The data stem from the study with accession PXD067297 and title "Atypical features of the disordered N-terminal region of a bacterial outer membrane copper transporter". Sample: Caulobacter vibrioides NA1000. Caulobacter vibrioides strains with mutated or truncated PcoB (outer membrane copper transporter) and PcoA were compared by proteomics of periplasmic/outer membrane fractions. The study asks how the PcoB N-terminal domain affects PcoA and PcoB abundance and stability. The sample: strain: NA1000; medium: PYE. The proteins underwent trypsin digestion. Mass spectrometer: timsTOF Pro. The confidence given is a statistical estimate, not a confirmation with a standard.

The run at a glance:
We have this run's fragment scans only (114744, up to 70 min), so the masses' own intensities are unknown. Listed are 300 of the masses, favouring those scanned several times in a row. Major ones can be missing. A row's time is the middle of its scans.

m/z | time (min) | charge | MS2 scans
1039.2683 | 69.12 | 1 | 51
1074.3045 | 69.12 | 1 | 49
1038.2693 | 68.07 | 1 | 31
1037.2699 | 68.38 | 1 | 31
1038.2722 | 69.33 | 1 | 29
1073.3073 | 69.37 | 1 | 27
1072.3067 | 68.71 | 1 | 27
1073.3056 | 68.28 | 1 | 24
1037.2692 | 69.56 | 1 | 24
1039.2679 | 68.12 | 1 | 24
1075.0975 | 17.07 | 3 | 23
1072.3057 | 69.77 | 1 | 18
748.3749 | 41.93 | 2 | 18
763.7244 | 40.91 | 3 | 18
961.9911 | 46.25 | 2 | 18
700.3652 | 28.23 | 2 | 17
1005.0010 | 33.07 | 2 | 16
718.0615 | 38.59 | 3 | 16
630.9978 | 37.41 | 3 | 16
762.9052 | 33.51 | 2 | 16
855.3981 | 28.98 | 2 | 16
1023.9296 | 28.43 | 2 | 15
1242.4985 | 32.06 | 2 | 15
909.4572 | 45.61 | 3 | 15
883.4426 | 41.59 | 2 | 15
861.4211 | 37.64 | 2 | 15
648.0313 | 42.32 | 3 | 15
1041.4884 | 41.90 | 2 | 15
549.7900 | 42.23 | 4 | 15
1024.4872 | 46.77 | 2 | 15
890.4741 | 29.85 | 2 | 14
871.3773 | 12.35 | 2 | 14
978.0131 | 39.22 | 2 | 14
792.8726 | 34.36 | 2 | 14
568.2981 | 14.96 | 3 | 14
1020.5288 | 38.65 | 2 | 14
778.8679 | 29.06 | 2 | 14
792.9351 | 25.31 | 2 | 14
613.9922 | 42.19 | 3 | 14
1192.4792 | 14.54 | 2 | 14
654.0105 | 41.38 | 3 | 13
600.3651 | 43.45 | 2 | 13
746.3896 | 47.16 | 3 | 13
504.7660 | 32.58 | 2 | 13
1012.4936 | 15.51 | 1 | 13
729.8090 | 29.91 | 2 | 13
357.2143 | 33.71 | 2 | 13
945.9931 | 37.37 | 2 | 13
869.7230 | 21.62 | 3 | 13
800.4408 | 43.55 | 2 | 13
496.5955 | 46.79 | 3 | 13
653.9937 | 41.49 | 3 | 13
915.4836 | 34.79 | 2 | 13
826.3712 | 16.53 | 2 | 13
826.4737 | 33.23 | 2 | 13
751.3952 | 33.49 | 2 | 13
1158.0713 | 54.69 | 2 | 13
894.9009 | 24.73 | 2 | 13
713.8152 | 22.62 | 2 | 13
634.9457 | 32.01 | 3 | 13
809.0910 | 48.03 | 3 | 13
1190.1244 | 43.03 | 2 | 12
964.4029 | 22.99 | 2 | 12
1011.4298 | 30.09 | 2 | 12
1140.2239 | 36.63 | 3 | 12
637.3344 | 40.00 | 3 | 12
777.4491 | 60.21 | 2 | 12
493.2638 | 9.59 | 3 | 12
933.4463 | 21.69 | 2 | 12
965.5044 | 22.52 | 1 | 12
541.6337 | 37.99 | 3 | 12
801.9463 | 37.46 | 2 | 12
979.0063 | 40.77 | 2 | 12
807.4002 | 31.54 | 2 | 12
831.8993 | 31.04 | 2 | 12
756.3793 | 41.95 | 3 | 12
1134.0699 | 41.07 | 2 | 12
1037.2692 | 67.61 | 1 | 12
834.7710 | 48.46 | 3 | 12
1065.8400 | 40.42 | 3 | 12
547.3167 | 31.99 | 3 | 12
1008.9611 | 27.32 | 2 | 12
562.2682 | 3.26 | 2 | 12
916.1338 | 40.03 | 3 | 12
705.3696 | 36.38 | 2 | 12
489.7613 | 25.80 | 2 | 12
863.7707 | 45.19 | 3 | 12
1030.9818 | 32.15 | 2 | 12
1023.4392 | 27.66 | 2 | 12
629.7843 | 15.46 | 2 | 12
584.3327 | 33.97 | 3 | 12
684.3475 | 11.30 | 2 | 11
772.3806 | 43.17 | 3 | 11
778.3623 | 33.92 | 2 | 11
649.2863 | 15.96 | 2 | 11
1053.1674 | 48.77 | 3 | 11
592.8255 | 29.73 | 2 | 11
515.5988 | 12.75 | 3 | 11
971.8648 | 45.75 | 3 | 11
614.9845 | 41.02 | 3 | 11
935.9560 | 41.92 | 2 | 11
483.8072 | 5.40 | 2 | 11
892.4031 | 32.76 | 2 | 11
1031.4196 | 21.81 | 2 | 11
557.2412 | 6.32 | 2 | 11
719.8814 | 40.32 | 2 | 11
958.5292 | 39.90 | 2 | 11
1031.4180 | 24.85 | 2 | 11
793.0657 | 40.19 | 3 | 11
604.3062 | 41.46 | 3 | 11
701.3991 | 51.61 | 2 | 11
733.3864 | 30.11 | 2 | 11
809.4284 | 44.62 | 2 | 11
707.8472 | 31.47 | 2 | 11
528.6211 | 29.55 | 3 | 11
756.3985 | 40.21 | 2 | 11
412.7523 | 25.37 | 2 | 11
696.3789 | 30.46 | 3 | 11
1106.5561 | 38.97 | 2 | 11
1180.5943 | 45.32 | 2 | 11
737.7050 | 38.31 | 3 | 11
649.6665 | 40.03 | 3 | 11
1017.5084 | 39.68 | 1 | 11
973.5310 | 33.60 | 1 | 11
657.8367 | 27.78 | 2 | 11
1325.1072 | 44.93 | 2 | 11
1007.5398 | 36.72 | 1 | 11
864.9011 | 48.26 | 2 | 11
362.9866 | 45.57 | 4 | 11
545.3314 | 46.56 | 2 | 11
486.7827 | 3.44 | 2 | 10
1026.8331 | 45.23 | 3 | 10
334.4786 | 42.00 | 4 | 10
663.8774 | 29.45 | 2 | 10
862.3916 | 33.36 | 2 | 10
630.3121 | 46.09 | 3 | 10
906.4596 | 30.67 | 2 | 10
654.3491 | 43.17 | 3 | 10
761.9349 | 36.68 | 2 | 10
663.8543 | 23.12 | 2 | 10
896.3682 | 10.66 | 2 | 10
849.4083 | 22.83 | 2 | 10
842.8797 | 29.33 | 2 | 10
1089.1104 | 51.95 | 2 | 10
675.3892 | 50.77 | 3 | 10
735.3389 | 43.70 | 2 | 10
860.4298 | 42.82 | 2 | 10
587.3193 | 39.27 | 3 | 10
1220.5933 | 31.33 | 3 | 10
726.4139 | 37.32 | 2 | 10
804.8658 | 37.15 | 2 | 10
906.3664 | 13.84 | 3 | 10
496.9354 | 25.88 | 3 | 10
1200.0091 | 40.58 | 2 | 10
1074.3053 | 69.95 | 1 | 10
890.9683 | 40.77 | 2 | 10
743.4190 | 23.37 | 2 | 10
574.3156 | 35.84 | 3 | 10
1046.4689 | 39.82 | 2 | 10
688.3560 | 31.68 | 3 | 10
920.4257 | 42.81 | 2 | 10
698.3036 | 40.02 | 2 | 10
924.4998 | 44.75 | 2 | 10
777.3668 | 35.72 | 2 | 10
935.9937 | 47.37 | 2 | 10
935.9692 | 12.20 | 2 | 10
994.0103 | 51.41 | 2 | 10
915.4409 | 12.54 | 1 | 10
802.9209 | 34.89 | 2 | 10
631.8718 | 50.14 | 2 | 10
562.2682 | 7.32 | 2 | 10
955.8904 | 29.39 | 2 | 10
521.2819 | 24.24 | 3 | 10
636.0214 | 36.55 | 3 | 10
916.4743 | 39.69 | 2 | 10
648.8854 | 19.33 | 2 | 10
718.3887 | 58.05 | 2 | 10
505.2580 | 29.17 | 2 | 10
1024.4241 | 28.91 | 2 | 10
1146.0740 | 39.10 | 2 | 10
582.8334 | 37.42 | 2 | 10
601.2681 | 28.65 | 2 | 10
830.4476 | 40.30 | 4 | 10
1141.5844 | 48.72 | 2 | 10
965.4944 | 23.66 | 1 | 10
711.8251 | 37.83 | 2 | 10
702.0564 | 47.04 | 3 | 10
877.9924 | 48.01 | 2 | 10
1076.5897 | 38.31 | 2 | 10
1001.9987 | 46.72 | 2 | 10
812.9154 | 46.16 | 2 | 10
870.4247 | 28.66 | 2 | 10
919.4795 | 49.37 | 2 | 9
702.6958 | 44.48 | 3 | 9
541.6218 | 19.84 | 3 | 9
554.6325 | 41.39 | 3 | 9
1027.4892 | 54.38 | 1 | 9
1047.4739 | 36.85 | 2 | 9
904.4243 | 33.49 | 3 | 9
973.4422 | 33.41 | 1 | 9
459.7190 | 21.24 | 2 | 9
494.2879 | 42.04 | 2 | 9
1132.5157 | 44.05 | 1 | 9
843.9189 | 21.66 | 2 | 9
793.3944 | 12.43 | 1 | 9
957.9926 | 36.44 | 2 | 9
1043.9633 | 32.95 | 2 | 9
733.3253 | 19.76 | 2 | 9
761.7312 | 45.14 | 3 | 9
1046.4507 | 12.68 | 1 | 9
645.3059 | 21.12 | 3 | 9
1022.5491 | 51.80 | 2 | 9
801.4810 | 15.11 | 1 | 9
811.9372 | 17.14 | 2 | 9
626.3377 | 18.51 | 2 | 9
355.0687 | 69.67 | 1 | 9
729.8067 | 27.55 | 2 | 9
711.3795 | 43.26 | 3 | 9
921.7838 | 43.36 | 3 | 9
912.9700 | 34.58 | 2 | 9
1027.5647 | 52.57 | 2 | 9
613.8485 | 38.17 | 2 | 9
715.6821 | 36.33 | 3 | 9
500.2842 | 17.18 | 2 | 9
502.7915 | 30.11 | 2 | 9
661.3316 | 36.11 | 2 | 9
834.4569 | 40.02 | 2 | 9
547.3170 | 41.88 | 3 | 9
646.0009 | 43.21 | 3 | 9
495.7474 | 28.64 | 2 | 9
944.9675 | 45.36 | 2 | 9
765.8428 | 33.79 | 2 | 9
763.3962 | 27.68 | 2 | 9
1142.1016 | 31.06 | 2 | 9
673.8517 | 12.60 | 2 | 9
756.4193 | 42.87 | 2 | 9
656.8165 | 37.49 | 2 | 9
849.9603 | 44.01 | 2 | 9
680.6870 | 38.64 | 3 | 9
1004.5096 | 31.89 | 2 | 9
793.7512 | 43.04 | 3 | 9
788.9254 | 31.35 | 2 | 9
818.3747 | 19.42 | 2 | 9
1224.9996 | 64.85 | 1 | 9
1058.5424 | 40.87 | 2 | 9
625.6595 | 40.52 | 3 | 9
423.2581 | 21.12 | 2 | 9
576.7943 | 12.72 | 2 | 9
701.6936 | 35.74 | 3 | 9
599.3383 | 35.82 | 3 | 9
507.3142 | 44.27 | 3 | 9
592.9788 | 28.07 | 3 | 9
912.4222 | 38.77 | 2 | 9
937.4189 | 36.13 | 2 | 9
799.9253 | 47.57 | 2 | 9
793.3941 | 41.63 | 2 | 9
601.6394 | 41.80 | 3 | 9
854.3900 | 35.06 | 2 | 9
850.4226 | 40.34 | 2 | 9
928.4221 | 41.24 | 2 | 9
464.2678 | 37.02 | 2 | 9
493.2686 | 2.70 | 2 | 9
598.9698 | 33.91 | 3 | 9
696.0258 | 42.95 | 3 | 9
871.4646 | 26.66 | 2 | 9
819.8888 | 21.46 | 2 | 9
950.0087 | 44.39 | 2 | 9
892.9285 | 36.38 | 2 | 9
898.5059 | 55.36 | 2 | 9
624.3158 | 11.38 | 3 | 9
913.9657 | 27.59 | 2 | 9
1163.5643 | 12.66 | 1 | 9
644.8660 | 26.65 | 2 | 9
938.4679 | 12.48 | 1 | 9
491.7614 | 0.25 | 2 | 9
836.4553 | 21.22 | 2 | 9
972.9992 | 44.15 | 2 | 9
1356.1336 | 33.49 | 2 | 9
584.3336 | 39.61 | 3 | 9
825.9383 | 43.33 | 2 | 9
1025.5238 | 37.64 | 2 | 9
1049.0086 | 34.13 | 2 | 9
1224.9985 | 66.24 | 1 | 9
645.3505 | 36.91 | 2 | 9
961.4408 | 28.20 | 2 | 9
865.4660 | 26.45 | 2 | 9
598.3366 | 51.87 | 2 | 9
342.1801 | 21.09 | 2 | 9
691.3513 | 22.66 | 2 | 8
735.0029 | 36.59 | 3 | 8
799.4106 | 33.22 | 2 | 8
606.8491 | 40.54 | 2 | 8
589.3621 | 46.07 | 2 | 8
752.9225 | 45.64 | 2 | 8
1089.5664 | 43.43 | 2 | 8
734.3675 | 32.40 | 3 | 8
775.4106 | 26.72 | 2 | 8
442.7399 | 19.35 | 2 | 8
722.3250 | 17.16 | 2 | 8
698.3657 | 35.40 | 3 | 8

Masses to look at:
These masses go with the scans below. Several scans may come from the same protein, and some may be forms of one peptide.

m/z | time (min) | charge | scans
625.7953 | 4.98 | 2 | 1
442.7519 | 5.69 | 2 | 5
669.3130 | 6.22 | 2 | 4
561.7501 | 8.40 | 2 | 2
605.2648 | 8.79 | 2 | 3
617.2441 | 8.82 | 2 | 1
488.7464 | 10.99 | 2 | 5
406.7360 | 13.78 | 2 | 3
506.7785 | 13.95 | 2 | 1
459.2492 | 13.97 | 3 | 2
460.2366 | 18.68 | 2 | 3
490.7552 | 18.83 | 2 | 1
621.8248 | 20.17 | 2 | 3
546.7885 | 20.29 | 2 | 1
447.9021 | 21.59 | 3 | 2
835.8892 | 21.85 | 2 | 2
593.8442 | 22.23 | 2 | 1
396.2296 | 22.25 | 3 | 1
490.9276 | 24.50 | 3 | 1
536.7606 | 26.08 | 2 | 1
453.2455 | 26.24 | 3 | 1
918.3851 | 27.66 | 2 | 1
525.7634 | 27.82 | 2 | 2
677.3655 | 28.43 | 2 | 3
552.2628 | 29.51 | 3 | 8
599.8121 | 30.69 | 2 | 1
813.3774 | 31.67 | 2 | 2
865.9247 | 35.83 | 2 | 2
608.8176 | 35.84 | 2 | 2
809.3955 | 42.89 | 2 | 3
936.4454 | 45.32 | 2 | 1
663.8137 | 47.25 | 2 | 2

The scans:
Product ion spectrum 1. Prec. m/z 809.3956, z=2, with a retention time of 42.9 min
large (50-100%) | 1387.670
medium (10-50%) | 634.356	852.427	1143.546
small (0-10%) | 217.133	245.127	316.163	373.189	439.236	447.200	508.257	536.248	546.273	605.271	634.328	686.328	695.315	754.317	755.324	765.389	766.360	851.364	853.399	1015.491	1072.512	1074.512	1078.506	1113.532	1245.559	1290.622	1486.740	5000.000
Candidate sequences:
1) MVPFAGYSMPVQYK [high]
What each peak is:
internal PF-CO	217.133
internal PF	245.127
internal PFA	316.163
internal PFAG	373.189
internal PFAGY	536.248
b(5)	546.273
y(5)	634.356
y(6)	765.389
b(7)	766.360
y(7)	852.427
b(8)	853.399
y(8)	1015.491
y(9)	1072.512
y(10)	1143.546
y(11)	1290.622
y(12)	1387.670
y(13)	1486.740

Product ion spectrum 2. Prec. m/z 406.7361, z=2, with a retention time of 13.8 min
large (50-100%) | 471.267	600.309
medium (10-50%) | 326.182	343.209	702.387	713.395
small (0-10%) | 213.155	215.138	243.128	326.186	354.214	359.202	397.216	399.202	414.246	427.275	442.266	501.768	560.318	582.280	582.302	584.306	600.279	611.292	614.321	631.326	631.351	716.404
Candidate sequences:
1) VLEGAPAR [high]
What each peak is:
y(3)-NH3	326.182
y(3)	343.209
y(4)-NH3	397.216
y(4)	414.246
y(5)	471.267
y(6)-H2O	582.302
y(6)	600.309
y(7)	713.395

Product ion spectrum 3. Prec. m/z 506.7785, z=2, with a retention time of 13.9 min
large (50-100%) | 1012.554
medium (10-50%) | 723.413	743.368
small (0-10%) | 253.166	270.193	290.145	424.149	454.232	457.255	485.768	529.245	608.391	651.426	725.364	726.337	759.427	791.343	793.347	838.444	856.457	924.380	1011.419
Candidate sequences:
1) IRPGLADDR [high]
What each peak is:
b(2)-NH3	253.166
b(2)	270.193
y(2)	290.145
internal PGLAD	454.232
b(6)	608.391
b(7)	723.413
y(7)-H2O	725.364
y(7)-NH3	726.337
y(7)	743.368
b(8)	838.444
p	1012.554

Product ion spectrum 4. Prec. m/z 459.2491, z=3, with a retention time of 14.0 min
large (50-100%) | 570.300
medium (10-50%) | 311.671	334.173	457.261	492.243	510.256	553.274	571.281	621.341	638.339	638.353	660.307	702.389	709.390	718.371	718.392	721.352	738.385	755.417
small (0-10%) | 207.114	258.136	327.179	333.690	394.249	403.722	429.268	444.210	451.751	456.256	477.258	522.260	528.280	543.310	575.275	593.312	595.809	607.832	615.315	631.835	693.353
Candidate sequences:
1) IRGENPAKSFEK [high]
What each peak is:
b(6)++	334.173
y(7)++	403.722
b(4)	456.256
b(9)++	477.258
y(4)-H2O	492.243
y(4)	510.256
b(5)-NH3	553.274
b(5)	570.300
b(11)++	615.315
y(11)++	631.835
y(5)	638.353
y(6)	709.390
b(7)-NH3	721.352
b(7)	738.385

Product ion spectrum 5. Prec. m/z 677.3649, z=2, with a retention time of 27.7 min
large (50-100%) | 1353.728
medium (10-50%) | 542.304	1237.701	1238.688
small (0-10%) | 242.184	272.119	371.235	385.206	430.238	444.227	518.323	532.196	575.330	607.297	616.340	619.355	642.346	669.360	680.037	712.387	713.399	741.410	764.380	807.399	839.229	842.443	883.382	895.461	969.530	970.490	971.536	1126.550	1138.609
Candidate sequences:
1) DGVLKEHLWTR [high]
What each peak is:
b(3)	272.119
b(4)	385.206
y(3)-H2O	444.227
y(4)	575.330
b(6)	642.346
y(5)	712.387
y(7)	969.530
y(10)	1238.688
p	1353.728

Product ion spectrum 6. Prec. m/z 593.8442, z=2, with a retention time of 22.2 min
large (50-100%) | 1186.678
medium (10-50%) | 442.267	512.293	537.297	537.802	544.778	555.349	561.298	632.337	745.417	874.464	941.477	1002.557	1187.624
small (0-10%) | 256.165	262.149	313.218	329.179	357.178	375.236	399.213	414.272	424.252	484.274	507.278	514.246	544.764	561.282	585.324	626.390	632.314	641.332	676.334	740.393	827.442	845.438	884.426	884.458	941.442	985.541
Candidate sequences:
1) IAKELAGELSR [high]
What each peak is:
y(2)	262.149
b(3)	313.218
internal AKE	329.179
y(3)	375.236
a(4)	414.272
b(4)-H2O	424.252
b(4)	442.267
y(10)++	537.297
y(10)++ iso1	537.802
b(5)	555.349
y(5)	561.298
p-NH3++	585.324
b(6)	626.390
y(6)	632.337
y(7)	745.417
y(8)	874.464
y(9)-NH3	985.541
y(9)	1002.557
p	1186.678
Likely co-fragmented peptide: VFGGSVELHSR (2+, m/z 594.31): y(4) 512.293, y(5) 641.332, b(7) 676.334, y(8) 884.458, y(9) 941.477

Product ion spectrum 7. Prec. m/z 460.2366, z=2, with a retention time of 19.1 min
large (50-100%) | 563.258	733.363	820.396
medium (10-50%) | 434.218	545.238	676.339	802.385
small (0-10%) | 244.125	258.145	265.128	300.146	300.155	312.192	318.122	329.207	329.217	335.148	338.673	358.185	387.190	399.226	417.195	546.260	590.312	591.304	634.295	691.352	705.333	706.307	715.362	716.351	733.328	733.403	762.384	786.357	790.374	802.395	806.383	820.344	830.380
Candidate sequences:
1) VSGIEVC[+57.0215]R [high]
What each peak is:
b(3)	244.125
internal SGI	258.145
internal GIE	300.155
y(2)-NH3	318.122
y(2)	335.148
y(5)++	338.673
y(6)-H2O++	358.185
y(3)-NH3	417.195
y(3)	434.218
y(4)	563.258
y(5)	676.339
y(6)-H2O	715.362
y(6)-NH3	716.351
y(6)	733.363
y(7)-H2O	802.385
y(7)	820.396

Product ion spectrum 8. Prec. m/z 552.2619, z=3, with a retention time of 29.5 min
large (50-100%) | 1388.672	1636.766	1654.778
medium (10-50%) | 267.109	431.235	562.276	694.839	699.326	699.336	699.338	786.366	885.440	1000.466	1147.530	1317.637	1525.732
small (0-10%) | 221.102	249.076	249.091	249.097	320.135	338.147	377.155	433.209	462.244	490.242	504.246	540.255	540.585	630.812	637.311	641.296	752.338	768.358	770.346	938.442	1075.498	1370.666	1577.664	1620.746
Candidate sequences:
1) EHAGLFDVSHMGQAR [high]
What each peak is:
b(2)-H2O	249.097
b(2)	267.109
b(3)-H2O	320.135
b(3)	338.147
b(4)-H2O	377.155
y(4)	431.235
internal GLFD	433.209
b(5)-H2O	490.242
y(5)	562.276
y(11)++	630.812
b(6)-H2O	637.311
y(13)++	694.839
y(6)	699.336
b(7)-H2O	752.338
y(7)-H2O	768.358
b(7)	770.346
y(7)	786.366
y(8)	885.440
b(9)-H2O	938.442
y(9)	1000.466
b(10)-H2O	1075.498
y(10)	1147.530
y(12)	1317.637
y(13)-H2O	1370.666
y(13)	1388.672
y(14)	1525.732
p	1654.778

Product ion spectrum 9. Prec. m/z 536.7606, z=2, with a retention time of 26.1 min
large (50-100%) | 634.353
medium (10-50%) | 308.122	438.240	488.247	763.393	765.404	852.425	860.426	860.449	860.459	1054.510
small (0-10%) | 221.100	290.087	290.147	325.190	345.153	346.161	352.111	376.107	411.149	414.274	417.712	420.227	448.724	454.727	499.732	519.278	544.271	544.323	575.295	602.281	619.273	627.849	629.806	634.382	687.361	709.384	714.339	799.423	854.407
Compared with scan 1, the neutral mass is about 545.27 Da lighter. Shared peaks include scan 1's y(5) and y(7). Moved by the same mass: scan 1's b(8) to 308.122 (b(3) here).
Candidate sequences:
1) GYSMPVQYK [fairly high]
What each peak is:
b(3)	308.122
y(7)-H2O++	417.712
y(3)	438.240
internal PVQY	488.247
y(8)-NH3++	499.732
y(5)	634.353
y(7)	852.425

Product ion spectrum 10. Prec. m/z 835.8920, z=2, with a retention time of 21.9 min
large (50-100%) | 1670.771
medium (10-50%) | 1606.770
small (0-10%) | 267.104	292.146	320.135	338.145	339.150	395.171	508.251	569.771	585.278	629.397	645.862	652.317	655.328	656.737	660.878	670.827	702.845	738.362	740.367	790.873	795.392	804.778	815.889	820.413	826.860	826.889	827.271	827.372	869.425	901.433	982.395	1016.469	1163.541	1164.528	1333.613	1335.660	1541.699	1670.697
Compared with scan 8, the neutral mass is about 16.01 Da heavier. Recurring here: that scan's b(2) and b(3). Moved by the same mass, divided by the ion's charge: that scan's y(8) to 901.433, y(9) to 1016.469, y(10) to 1163.541, y(13)++ to 702.845.
Candidate sequences:
1) EHAGLFDVSHM[+15.9949]GQAR [high]
What each peak is:
b(2)	267.104
b(3)-H2O	320.135
b(3)	338.145
b(4)	395.171
b(5)	508.251
b(6)	655.328
y(13)++	702.845
p-H2O++	826.889
p-NH3++	827.372
b(8)	869.425
y(8)	901.433
y(9)	1016.469
y(10)	1163.541
y(12)	1333.613
y(14)	1541.699
p	1670.771

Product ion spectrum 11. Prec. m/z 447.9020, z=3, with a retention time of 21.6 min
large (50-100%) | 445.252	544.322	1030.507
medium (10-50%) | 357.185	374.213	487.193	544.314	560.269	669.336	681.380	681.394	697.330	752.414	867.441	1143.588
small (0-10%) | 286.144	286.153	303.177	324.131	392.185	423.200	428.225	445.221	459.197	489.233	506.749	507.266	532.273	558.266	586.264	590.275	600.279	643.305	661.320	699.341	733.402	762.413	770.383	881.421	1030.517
Candidate sequences:
1) TPLYDAHVAAGAR [high]
What each peak is:
y(3)-NH3	286.153
y(3)	303.177
internal DAH	324.131
y(4)-NH3	357.185
y(4)	374.213
internal DAHV	423.200
y(5)-NH3	428.225
y(5)	445.252
internal YDAH	487.193
internal PLYD	489.233
y(10)-H2O++	506.749
y(6)	544.322
internal PLYDA	560.269
b(5)	590.275
b(6)-H2O	643.305
b(6)	661.320
y(7)	681.380
internal PLYDAH	697.330
y(8)	752.414
y(9)	867.441
y(10)	1030.507
y(11)	1143.588

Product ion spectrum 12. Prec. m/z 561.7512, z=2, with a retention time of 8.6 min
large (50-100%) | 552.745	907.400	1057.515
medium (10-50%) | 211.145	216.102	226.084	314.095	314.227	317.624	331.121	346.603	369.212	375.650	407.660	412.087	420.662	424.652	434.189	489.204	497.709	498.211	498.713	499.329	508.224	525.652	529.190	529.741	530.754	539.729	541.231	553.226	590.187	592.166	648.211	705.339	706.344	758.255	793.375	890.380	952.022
Candidate sequences: unknown

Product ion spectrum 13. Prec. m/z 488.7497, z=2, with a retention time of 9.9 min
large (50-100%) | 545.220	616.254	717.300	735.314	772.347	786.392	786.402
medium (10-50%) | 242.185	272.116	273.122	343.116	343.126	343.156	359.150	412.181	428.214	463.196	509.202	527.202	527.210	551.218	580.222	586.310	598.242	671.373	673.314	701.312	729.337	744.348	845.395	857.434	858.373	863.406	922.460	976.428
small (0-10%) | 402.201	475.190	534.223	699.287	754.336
Candidate sequences:
1) IKPSSASDAT [high]
What each peak is:
b(2)	242.185
internal PSSASD	545.220
b(7)	671.373
y(8)-H2O	717.300
y(8)	735.314
b(8)	786.402
y(9)-H2O	845.395
b(9)	857.434
y(9)	863.406

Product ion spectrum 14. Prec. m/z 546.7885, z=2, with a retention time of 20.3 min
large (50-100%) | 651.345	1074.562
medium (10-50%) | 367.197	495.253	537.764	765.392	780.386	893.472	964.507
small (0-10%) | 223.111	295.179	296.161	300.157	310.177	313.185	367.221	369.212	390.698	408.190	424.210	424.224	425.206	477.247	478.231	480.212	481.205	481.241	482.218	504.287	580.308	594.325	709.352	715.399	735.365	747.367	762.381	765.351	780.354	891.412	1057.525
Candidate sequences:
1) QALEGVQGYK [high]
What each peak is:
b(3)-H2O	295.179
b(3)-NH3	296.161
internal LEG	300.157
y(2)	310.177
b(3)	313.185
y(3)	367.197
y(7)++	390.698
b(4)-H2O	424.224
b(4)-NH3	425.206
y(4)-H2O	477.247
y(4)-NH3	478.231
b(5)-H2O	481.241
b(5)-NH3	482.218
y(4)	495.253
b(6)-H2O	580.308
y(5)	594.325
y(6)	651.345
b(7)-NH3	709.352
y(7)-H2O	762.381
b(8)-H2O	765.392
y(7)	780.386
y(8)	893.472
y(9)	964.507

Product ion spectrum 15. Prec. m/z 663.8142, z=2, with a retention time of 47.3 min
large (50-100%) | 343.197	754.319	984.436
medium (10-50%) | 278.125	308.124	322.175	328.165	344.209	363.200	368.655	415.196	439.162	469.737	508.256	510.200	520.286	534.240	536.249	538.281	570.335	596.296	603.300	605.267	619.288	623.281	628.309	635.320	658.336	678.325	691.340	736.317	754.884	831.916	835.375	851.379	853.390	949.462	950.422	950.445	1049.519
Candidate sequences:
1) MVPFAGYSMPVQ [medium]
What each peak is:
internal GYS	308.124
b(3)	328.165
y(3)	343.197
internal GYSM	439.162
internal PFAGY	536.249
b(6)	603.300
internal PFAGYS	623.281
b(8)-H2O	835.375
b(8)	853.390
b(9)	984.436

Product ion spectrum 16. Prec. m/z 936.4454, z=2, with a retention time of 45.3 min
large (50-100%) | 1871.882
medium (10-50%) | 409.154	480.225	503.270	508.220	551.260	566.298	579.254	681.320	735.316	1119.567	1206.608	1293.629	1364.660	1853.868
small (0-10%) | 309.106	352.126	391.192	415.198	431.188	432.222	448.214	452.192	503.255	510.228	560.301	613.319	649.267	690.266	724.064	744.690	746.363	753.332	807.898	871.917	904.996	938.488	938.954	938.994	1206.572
Candidate sequences:
1) MGYGVASSPELVDYLDR [high]
What each peak is:
b(3)	352.126
b(4)	409.154
a(5)	480.225
y(8)-NH3++	503.255
b(5)	508.220
a(6)	551.260
y(4)	566.298
b(6)	579.254
y(5)	681.320
b(8)-H2O	735.316
b(8)	753.332
y(9)	1119.567
y(10)	1206.608
y(11)	1293.629
y(12)	1364.660
p	1871.882

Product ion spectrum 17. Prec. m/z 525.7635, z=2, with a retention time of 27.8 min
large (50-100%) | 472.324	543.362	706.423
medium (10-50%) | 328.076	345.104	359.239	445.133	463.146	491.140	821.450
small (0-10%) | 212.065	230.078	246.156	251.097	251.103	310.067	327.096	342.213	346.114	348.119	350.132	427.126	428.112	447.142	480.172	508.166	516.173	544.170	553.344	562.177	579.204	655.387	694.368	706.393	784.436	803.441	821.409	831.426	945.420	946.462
Candidate sequences:
1) DNDYAIIAR [high]
What each peak is:
b(2)-H2O	212.065
b(2)	230.078
y(2)	246.156
b(3)-H2O	327.096
b(3)-NH3	328.076
y(3)-NH3	342.213
b(3)	345.104
internal DYA	350.132
y(3)	359.239
y(4)	472.324
a(4)	480.172
b(4)-NH3	491.140
b(4)	508.166
y(5)	543.362
b(5)-NH3	562.177
b(5)	579.204
y(6)	706.423
y(7)-H2O	803.441
y(7)	821.450

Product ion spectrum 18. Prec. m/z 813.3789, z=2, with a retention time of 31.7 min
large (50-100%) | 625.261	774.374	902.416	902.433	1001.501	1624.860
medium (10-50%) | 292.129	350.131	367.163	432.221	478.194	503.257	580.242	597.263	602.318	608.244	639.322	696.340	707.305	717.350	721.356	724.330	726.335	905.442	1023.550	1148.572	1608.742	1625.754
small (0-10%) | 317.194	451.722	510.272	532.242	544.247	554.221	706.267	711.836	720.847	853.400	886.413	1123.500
Candidate sequences:
1) ADYQFVQGDVADAAR [high]
What each peak is:
internal YQ	292.129
y(3)	317.194
b(3)	350.131
y(4)	432.221
y(9)++	451.722
b(4)	478.194
y(5)	503.257
internal DYQF	554.221
a(5)	597.263
y(6)	602.318
b(5)-NH3	608.244
b(5)	625.261
b(6)-NH3	707.305
y(13)-NH3++	711.836
y(7)	717.350
b(6)	724.330
y(8)	774.374
y(9)	902.433
y(10)	1001.501
b(10)	1123.500
y(11)	1148.572
p	1625.754

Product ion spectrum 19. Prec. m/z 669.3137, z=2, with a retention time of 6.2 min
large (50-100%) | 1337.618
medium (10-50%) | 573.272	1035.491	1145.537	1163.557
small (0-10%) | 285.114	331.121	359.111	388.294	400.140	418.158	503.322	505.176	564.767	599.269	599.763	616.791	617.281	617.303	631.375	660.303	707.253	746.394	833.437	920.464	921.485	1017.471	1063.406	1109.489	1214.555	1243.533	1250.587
Candidate sequences:
1) SSQDSSDQDLKK [high]
What each peak is:
b(3)-H2O	285.114
y(3)	388.294
b(4)-H2O	400.140
b(4)	418.158
y(4)	503.322
y(10)-H2O++	573.272
y(11)-H2O++	616.791
y(11)-NH3++	617.281
y(5)	631.375
p-H2O++	660.303
b(7)	707.253
y(6)	746.394
y(7)	833.437
y(8)	920.464
y(9)-H2O	1017.471
y(9)	1035.491
b(10)	1063.406
y(10)-H2O	1145.537
y(10)	1163.557
y(11)	1250.587
p	1337.618

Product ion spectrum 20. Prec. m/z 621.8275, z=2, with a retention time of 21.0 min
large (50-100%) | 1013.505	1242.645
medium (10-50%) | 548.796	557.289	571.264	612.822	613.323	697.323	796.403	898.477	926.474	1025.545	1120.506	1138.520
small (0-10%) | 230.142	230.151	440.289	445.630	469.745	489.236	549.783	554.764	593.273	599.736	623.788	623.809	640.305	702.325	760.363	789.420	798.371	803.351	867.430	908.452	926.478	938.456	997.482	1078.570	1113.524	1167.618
Candidate sequences:
1) KTPLYDAHVAAG [high]
What each peak is:
b(2)	230.151
b(4)	440.289
internal PLYD	489.236
b(10)++	548.796
p-H2O++	612.822
p-NH3++	613.323
y(7)	640.305
b(7)	789.420
a(8)	898.477
b(8)	926.474
y(10)	1013.505
b(9)	1025.545
b(10)-H2O	1078.570
b(11)	1167.618
p	1242.645

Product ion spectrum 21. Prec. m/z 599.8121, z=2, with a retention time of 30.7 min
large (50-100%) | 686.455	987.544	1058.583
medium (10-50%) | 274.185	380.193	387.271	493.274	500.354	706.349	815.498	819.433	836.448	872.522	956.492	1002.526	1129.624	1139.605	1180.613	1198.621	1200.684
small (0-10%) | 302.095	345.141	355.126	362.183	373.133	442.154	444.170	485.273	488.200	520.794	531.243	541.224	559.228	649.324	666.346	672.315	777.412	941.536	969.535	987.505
Candidate sequences:
1) EIHLGPTEFR [fairly high]
What each peak is:
b(3)-H2O	362.183
b(3)	380.193
b(4)	493.274
y(5)	649.324
y(6)	706.349
y(7)	819.433
y(8)	956.492
p	1198.621

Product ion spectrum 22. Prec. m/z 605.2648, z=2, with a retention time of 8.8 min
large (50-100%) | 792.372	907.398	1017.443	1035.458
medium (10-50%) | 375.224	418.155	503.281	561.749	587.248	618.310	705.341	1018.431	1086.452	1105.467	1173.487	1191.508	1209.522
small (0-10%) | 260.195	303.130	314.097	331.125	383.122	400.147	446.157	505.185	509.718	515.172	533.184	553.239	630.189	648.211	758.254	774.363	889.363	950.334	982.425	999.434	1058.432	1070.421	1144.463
Relative to scan 19, this peptide measures about 128.10 Da lighter. Recurring here: that scan's b(4). Shifted by that mass: scan 19's y(3) to 260.195 (y(2) here), y(4) to 375.224 (y(3) here), y(5) to 503.281 (y(4) here), y(6) to 618.310 (y(5) here), y(7) to 705.341 (y(6) here).
Candidate sequences:
1) SSQDSSDQDLK [high]
What each peak is:
y(2)	260.195
b(3)	303.130
internal SQD	331.125
y(3)	375.224
b(4)-H2O	400.147
b(4)	418.155
y(4)	503.281
b(5)	505.185
y(9)-NH3++	509.718
y(10)-NH3++	553.239
y(10)++	561.749
y(5)	618.310
y(6)	705.341
y(7)-H2O	774.363
y(7)	792.372
y(8)	907.398
b(9)	950.334
y(9)-H2O	1017.443
y(9)-NH3	1018.431
y(9)	1035.458
y(10)-NH3	1105.467
p	1209.522

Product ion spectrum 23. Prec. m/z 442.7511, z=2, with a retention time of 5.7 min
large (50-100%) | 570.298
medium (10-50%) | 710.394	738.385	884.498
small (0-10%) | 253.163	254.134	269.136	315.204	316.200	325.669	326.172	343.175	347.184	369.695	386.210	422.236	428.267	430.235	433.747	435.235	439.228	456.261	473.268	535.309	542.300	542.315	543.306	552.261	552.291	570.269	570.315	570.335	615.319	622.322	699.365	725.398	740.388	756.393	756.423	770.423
Compared with scan 4, this peptide measures about 491.24 Da lighter. Recurring here: that scan's b(4), b(5) and b(7). Moved by the same mass, divided by the ion's charge: scan 4's b(11)++ to 369.695 (b(7)++ here), y(11)++ to 386.210 (y(7)++ here).
Candidate sequences:
1) IRGENPAK [high]
What each peak is:
b(2)-NH3	253.163
y(3)	315.204
b(6)-NH3++	325.669
internal RGE	343.175
b(7)++	369.695
y(7)++	386.210
p-H2O++	433.747
b(4)-NH3	439.228
b(4)	456.261
b(5)-H2O	552.291
b(5)	570.298
y(6)	615.319
a(7)	710.394
b(7)	738.385
p	884.498

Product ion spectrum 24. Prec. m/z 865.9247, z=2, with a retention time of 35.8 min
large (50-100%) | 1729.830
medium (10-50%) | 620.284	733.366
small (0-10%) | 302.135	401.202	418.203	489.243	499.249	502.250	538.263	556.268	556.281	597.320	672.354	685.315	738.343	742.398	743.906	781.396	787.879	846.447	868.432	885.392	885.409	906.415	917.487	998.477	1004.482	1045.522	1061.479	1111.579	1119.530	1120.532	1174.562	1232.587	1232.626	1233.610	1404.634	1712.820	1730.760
Candidate sequences:
1) VGVAGDGEEALIMANER [high]
What each peak is:
y(3)	418.203
y(4)	489.243
b(6)	499.249
b(7)-H2O	538.263
b(7)	556.268
y(5)	620.284
b(8)	685.315
y(6)	733.366
y(14)++	738.343
y(15)++	787.879
y(7)	846.447
b(10)	885.392
y(8)	917.487
b(11)	998.477
b(12)	1111.579
y(11)	1232.587
y(13)	1404.634

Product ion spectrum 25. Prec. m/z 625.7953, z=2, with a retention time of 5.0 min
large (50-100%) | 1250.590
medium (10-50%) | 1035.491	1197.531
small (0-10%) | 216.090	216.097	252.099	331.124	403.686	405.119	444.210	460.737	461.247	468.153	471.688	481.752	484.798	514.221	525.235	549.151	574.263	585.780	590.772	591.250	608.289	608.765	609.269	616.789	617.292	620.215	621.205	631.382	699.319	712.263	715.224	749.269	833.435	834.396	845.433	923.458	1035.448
Against scan 19, this peptide measures about 87.04 Da lighter. The peaks in common include scan 19's y(5), y(7) and y(9). Shifted by that mass: that scan's b(4) to 331.124 (b(3) here), b(7) to 620.215 (b(6) here).
Candidate sequences:
1) SQDSSDQDLKK [medium]
What each peak is:
b(2)	216.097
b(3)	331.124
y(8)++	460.737
p-H2O++	616.789
b(6)	620.215
y(5)	631.382
y(7)	833.435
y(9)	1035.491
p	1250.590

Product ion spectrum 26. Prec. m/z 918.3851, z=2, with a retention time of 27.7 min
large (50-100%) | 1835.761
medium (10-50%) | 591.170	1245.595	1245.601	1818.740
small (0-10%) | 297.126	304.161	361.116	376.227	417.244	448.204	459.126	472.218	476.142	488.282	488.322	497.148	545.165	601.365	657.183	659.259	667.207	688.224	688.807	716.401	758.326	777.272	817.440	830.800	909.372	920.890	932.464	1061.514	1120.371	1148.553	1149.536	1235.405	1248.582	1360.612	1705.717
Candidate sequences:
1) MNDDDPSEDTDIAIER [high]
What each peak is:
y(2)	304.161
b(3)	361.116
y(3)	417.244
b(4)	476.142
y(4)	488.282
b(5)	591.170
y(5)	601.365
b(6)	688.224
y(7)	817.440
p-H2O++	909.372
y(8)	932.464
y(9)	1061.514
b(10)	1120.371
y(10)	1148.553
b(11)	1235.405
y(11)	1245.595
y(12)	1360.612
p	1835.761

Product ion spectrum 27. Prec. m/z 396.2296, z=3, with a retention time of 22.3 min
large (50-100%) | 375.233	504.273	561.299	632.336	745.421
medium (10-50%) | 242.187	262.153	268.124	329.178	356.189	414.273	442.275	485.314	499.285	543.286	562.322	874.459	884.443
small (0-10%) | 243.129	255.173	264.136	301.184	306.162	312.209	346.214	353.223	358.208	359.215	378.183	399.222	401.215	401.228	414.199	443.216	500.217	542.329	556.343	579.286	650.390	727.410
The same neutral mass as scan 6, at another charge and at about the same time. The peaks in common include scan 6's y(2), y(3), y(5), y(6), y(7) and y(8).
Candidate sequences:
1) IAKELAGELSR [high]
What each peak is:
y(2)	262.153
y(3)-NH3	358.208
y(3)	375.233
y(4)	504.273
y(5)-H2O	543.286
y(5)	561.299
y(6)	632.336
y(7)-H2O	727.410
y(7)	745.421
y(8)	874.459

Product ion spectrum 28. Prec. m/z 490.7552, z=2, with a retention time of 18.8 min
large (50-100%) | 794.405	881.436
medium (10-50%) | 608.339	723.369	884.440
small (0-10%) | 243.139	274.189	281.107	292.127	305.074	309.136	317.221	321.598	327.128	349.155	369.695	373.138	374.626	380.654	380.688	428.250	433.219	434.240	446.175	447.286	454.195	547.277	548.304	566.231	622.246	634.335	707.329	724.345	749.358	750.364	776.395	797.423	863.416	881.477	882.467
Candidate sequences:
1) VSADYQGLK [high]
What each peak is:
internal YQ	292.127
y(3)	317.221
y(4)-NH3	428.250
y(5)	608.339
y(6)	723.369
y(7)-H2O	776.395
y(7)	794.405
y(8)	881.436

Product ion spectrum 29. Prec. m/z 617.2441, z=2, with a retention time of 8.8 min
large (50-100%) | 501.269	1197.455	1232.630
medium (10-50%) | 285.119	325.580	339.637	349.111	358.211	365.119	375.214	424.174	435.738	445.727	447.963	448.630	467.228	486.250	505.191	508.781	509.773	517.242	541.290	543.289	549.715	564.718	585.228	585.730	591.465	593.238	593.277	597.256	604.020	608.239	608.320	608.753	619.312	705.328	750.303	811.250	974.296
Candidate sequences:
1) SSQDSSDQDLK + an aluminium ion in place of three protons (+23.958 Da) (site open) [low]
What each peak is:
b(3)-H2O	285.119
y(4)-NH3	486.250
y(10)-H2O++	564.718
p-H2O++	608.239
y(6)	705.328
b(9)	974.296

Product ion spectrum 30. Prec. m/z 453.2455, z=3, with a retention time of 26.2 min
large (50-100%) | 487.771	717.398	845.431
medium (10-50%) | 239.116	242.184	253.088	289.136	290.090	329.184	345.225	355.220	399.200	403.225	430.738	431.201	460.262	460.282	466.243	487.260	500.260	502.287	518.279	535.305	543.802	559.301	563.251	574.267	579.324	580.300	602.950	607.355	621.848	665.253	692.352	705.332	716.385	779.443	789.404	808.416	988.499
Candidate sequences:
1) DGVLKEHLW[+3.9949]TR [fairly high]
What each peak is:
y(3)	466.243
y(7)++	487.260
y(8)++	543.802
y(4)	579.324
y(10)++	621.848
y(5)	716.385
y(6)	845.431

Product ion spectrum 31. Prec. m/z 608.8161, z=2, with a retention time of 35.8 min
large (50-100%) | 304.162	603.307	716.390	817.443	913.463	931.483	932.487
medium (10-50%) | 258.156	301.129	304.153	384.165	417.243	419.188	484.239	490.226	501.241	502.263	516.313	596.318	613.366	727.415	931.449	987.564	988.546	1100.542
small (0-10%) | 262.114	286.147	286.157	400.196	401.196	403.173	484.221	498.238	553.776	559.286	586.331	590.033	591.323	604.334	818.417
Candidate sequences:
1) VWNTLLADER [high]
What each peak is:
a(2)	258.156
y(2)-H2O	286.147
b(2)	286.157
internal WN	301.129
y(2)	304.162
b(3)	400.196
y(3)	419.188
b(4)-NH3	484.221
y(4)	490.226
b(4)	501.241
y(9)++	559.286
b(5)-H2O	596.318
y(5)	603.307
y(6)	716.390
b(6)	727.415
y(7)	817.443
b(8)	913.463
y(8)	931.483
y(8) iso1	932.487
y(9)-NH3	1100.542
Likely co-fragmented peptide: EVLFNPVAQAK (2+, m/z 608.34): y(4) 417.243, y(5) 516.313, y(6) 613.366, y(9) 987.564

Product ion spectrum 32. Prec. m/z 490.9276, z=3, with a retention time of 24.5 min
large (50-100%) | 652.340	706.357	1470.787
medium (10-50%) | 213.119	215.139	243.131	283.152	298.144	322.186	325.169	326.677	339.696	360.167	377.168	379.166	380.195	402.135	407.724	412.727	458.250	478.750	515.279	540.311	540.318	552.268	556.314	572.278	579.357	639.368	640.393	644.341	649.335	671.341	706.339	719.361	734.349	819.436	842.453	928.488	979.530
Compared with scan 21, the neutral mass is about 272.15 Da heavier. Shared peaks include scan 21's y(5), y(6) and y(7). Moved by the same mass: scan 21's b(3) to 652.340 (b(6) here).
Candidate sequences:
1) SGKEIHLGPTEFR [high]
What each peak is:
y(2)	322.186
y(5)++	325.169
b(6)++	326.677
internal EIH	380.195
y(8)++	478.750
b(5)	515.279
y(4)	552.268
y(5)	649.335
b(6)	652.340
y(6)	706.357
y(7)	819.436

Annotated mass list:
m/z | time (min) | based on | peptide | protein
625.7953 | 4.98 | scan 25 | SQDSSDQDLKK (uncertain) | gcvT, if the peptide is right
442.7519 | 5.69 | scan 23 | IRGENPAK | gcvT
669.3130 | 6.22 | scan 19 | SSQDSSDQDLKK | gcvT
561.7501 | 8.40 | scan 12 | unassigned | -
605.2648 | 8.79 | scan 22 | SSQDSSDQDLK | gcvT
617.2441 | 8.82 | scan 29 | SSQDSSDQDLK + an aluminium ion in place of three protons (+23.958 Da) (site open) (only a guess) | gcvT, if the peptide is right
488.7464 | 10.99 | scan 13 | IKPSSASDAT | Membrane-associated phospholipid phosphatase (A0A0H3CAS9)
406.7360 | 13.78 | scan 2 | VLEGAPAR | gcvT
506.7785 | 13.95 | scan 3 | IRPGLADDR | phoB
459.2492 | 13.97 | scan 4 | IRGENPAKSFEK | gcvT
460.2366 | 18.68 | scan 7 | VSGIEVC[+57.0215]R | phoB
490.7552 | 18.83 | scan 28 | VSADYQGLK | gcvT
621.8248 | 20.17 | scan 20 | KTPLYDAHVAAG | gcvT
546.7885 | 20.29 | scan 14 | QALEGVQGYK | hisC2
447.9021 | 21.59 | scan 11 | TPLYDAHVAAGAR | gcvT
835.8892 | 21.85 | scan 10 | EHAGLFDVSHM[+15.9949]GQAR | gcvT
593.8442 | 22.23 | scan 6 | IAKELAGELSR | gcvT
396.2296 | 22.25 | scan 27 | IAKELAGELSR | gcvT
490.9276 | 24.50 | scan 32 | SGKEIHLGPTEFR | phoB
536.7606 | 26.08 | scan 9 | GYSMPVQYK | gcvT
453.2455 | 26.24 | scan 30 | DGVLKEHLW[+3.9949]TR | gcvT
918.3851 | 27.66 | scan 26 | MNDDDPSEDTDIAIER | Conserved coiled-coil domain protein (A0A0H3CBH5)
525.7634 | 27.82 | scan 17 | DNDYAIIAR | gcvT
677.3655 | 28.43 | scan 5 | DGVLKEHLWTR | gcvT
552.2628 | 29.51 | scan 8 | EHAGLFDVSHMGQAR | gcvT
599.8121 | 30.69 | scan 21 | EIHLGPTEFR | phoB
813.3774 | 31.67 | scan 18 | ADYQFVQGDVADAAR | rfbB
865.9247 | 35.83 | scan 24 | VGVAGDGEEALIMANER | phoB
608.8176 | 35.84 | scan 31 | VWNTLLADER | gcvT
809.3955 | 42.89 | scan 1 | MVPFAGYSMPVQYK | gcvT
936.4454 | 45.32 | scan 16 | MGYGVASSPELVDYLDR | hisC2
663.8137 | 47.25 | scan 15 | MVPFAGYSMPVQ (uncertain) | gcvT, if the peptide is right

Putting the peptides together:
- Scans 1, 2, 4, 5, 6, 8, 9, 10, 11, 17, 19, 20, 22, 23, 27, 28, 30 and 31: 15 peptides of aminomethyltransferase (gcvT, A0A0H3CD57). These scans cover residues 2-78, 80-88, 128-136, 214-223, 279-289 and 296-303 of its 375 residues. Scans 15, 25 and 29 may belong here too.
- Scans 3, 7, 21, 24 and 32: 5 peptides of Phosphate regulon transcriptional regulatory protein PhoB (phoB, A0A0H3C4Z4). These scans cover residues 29-45, 59-66, 123-131 and 149-161 of its 230 residues.
- Scans 14 and 16: 2 peptides of Histidinol-phosphate aminotransferase 2 (hisC2, Q9A5B6). These scans cover residues 24-33 and 249-265 of its 378 residues.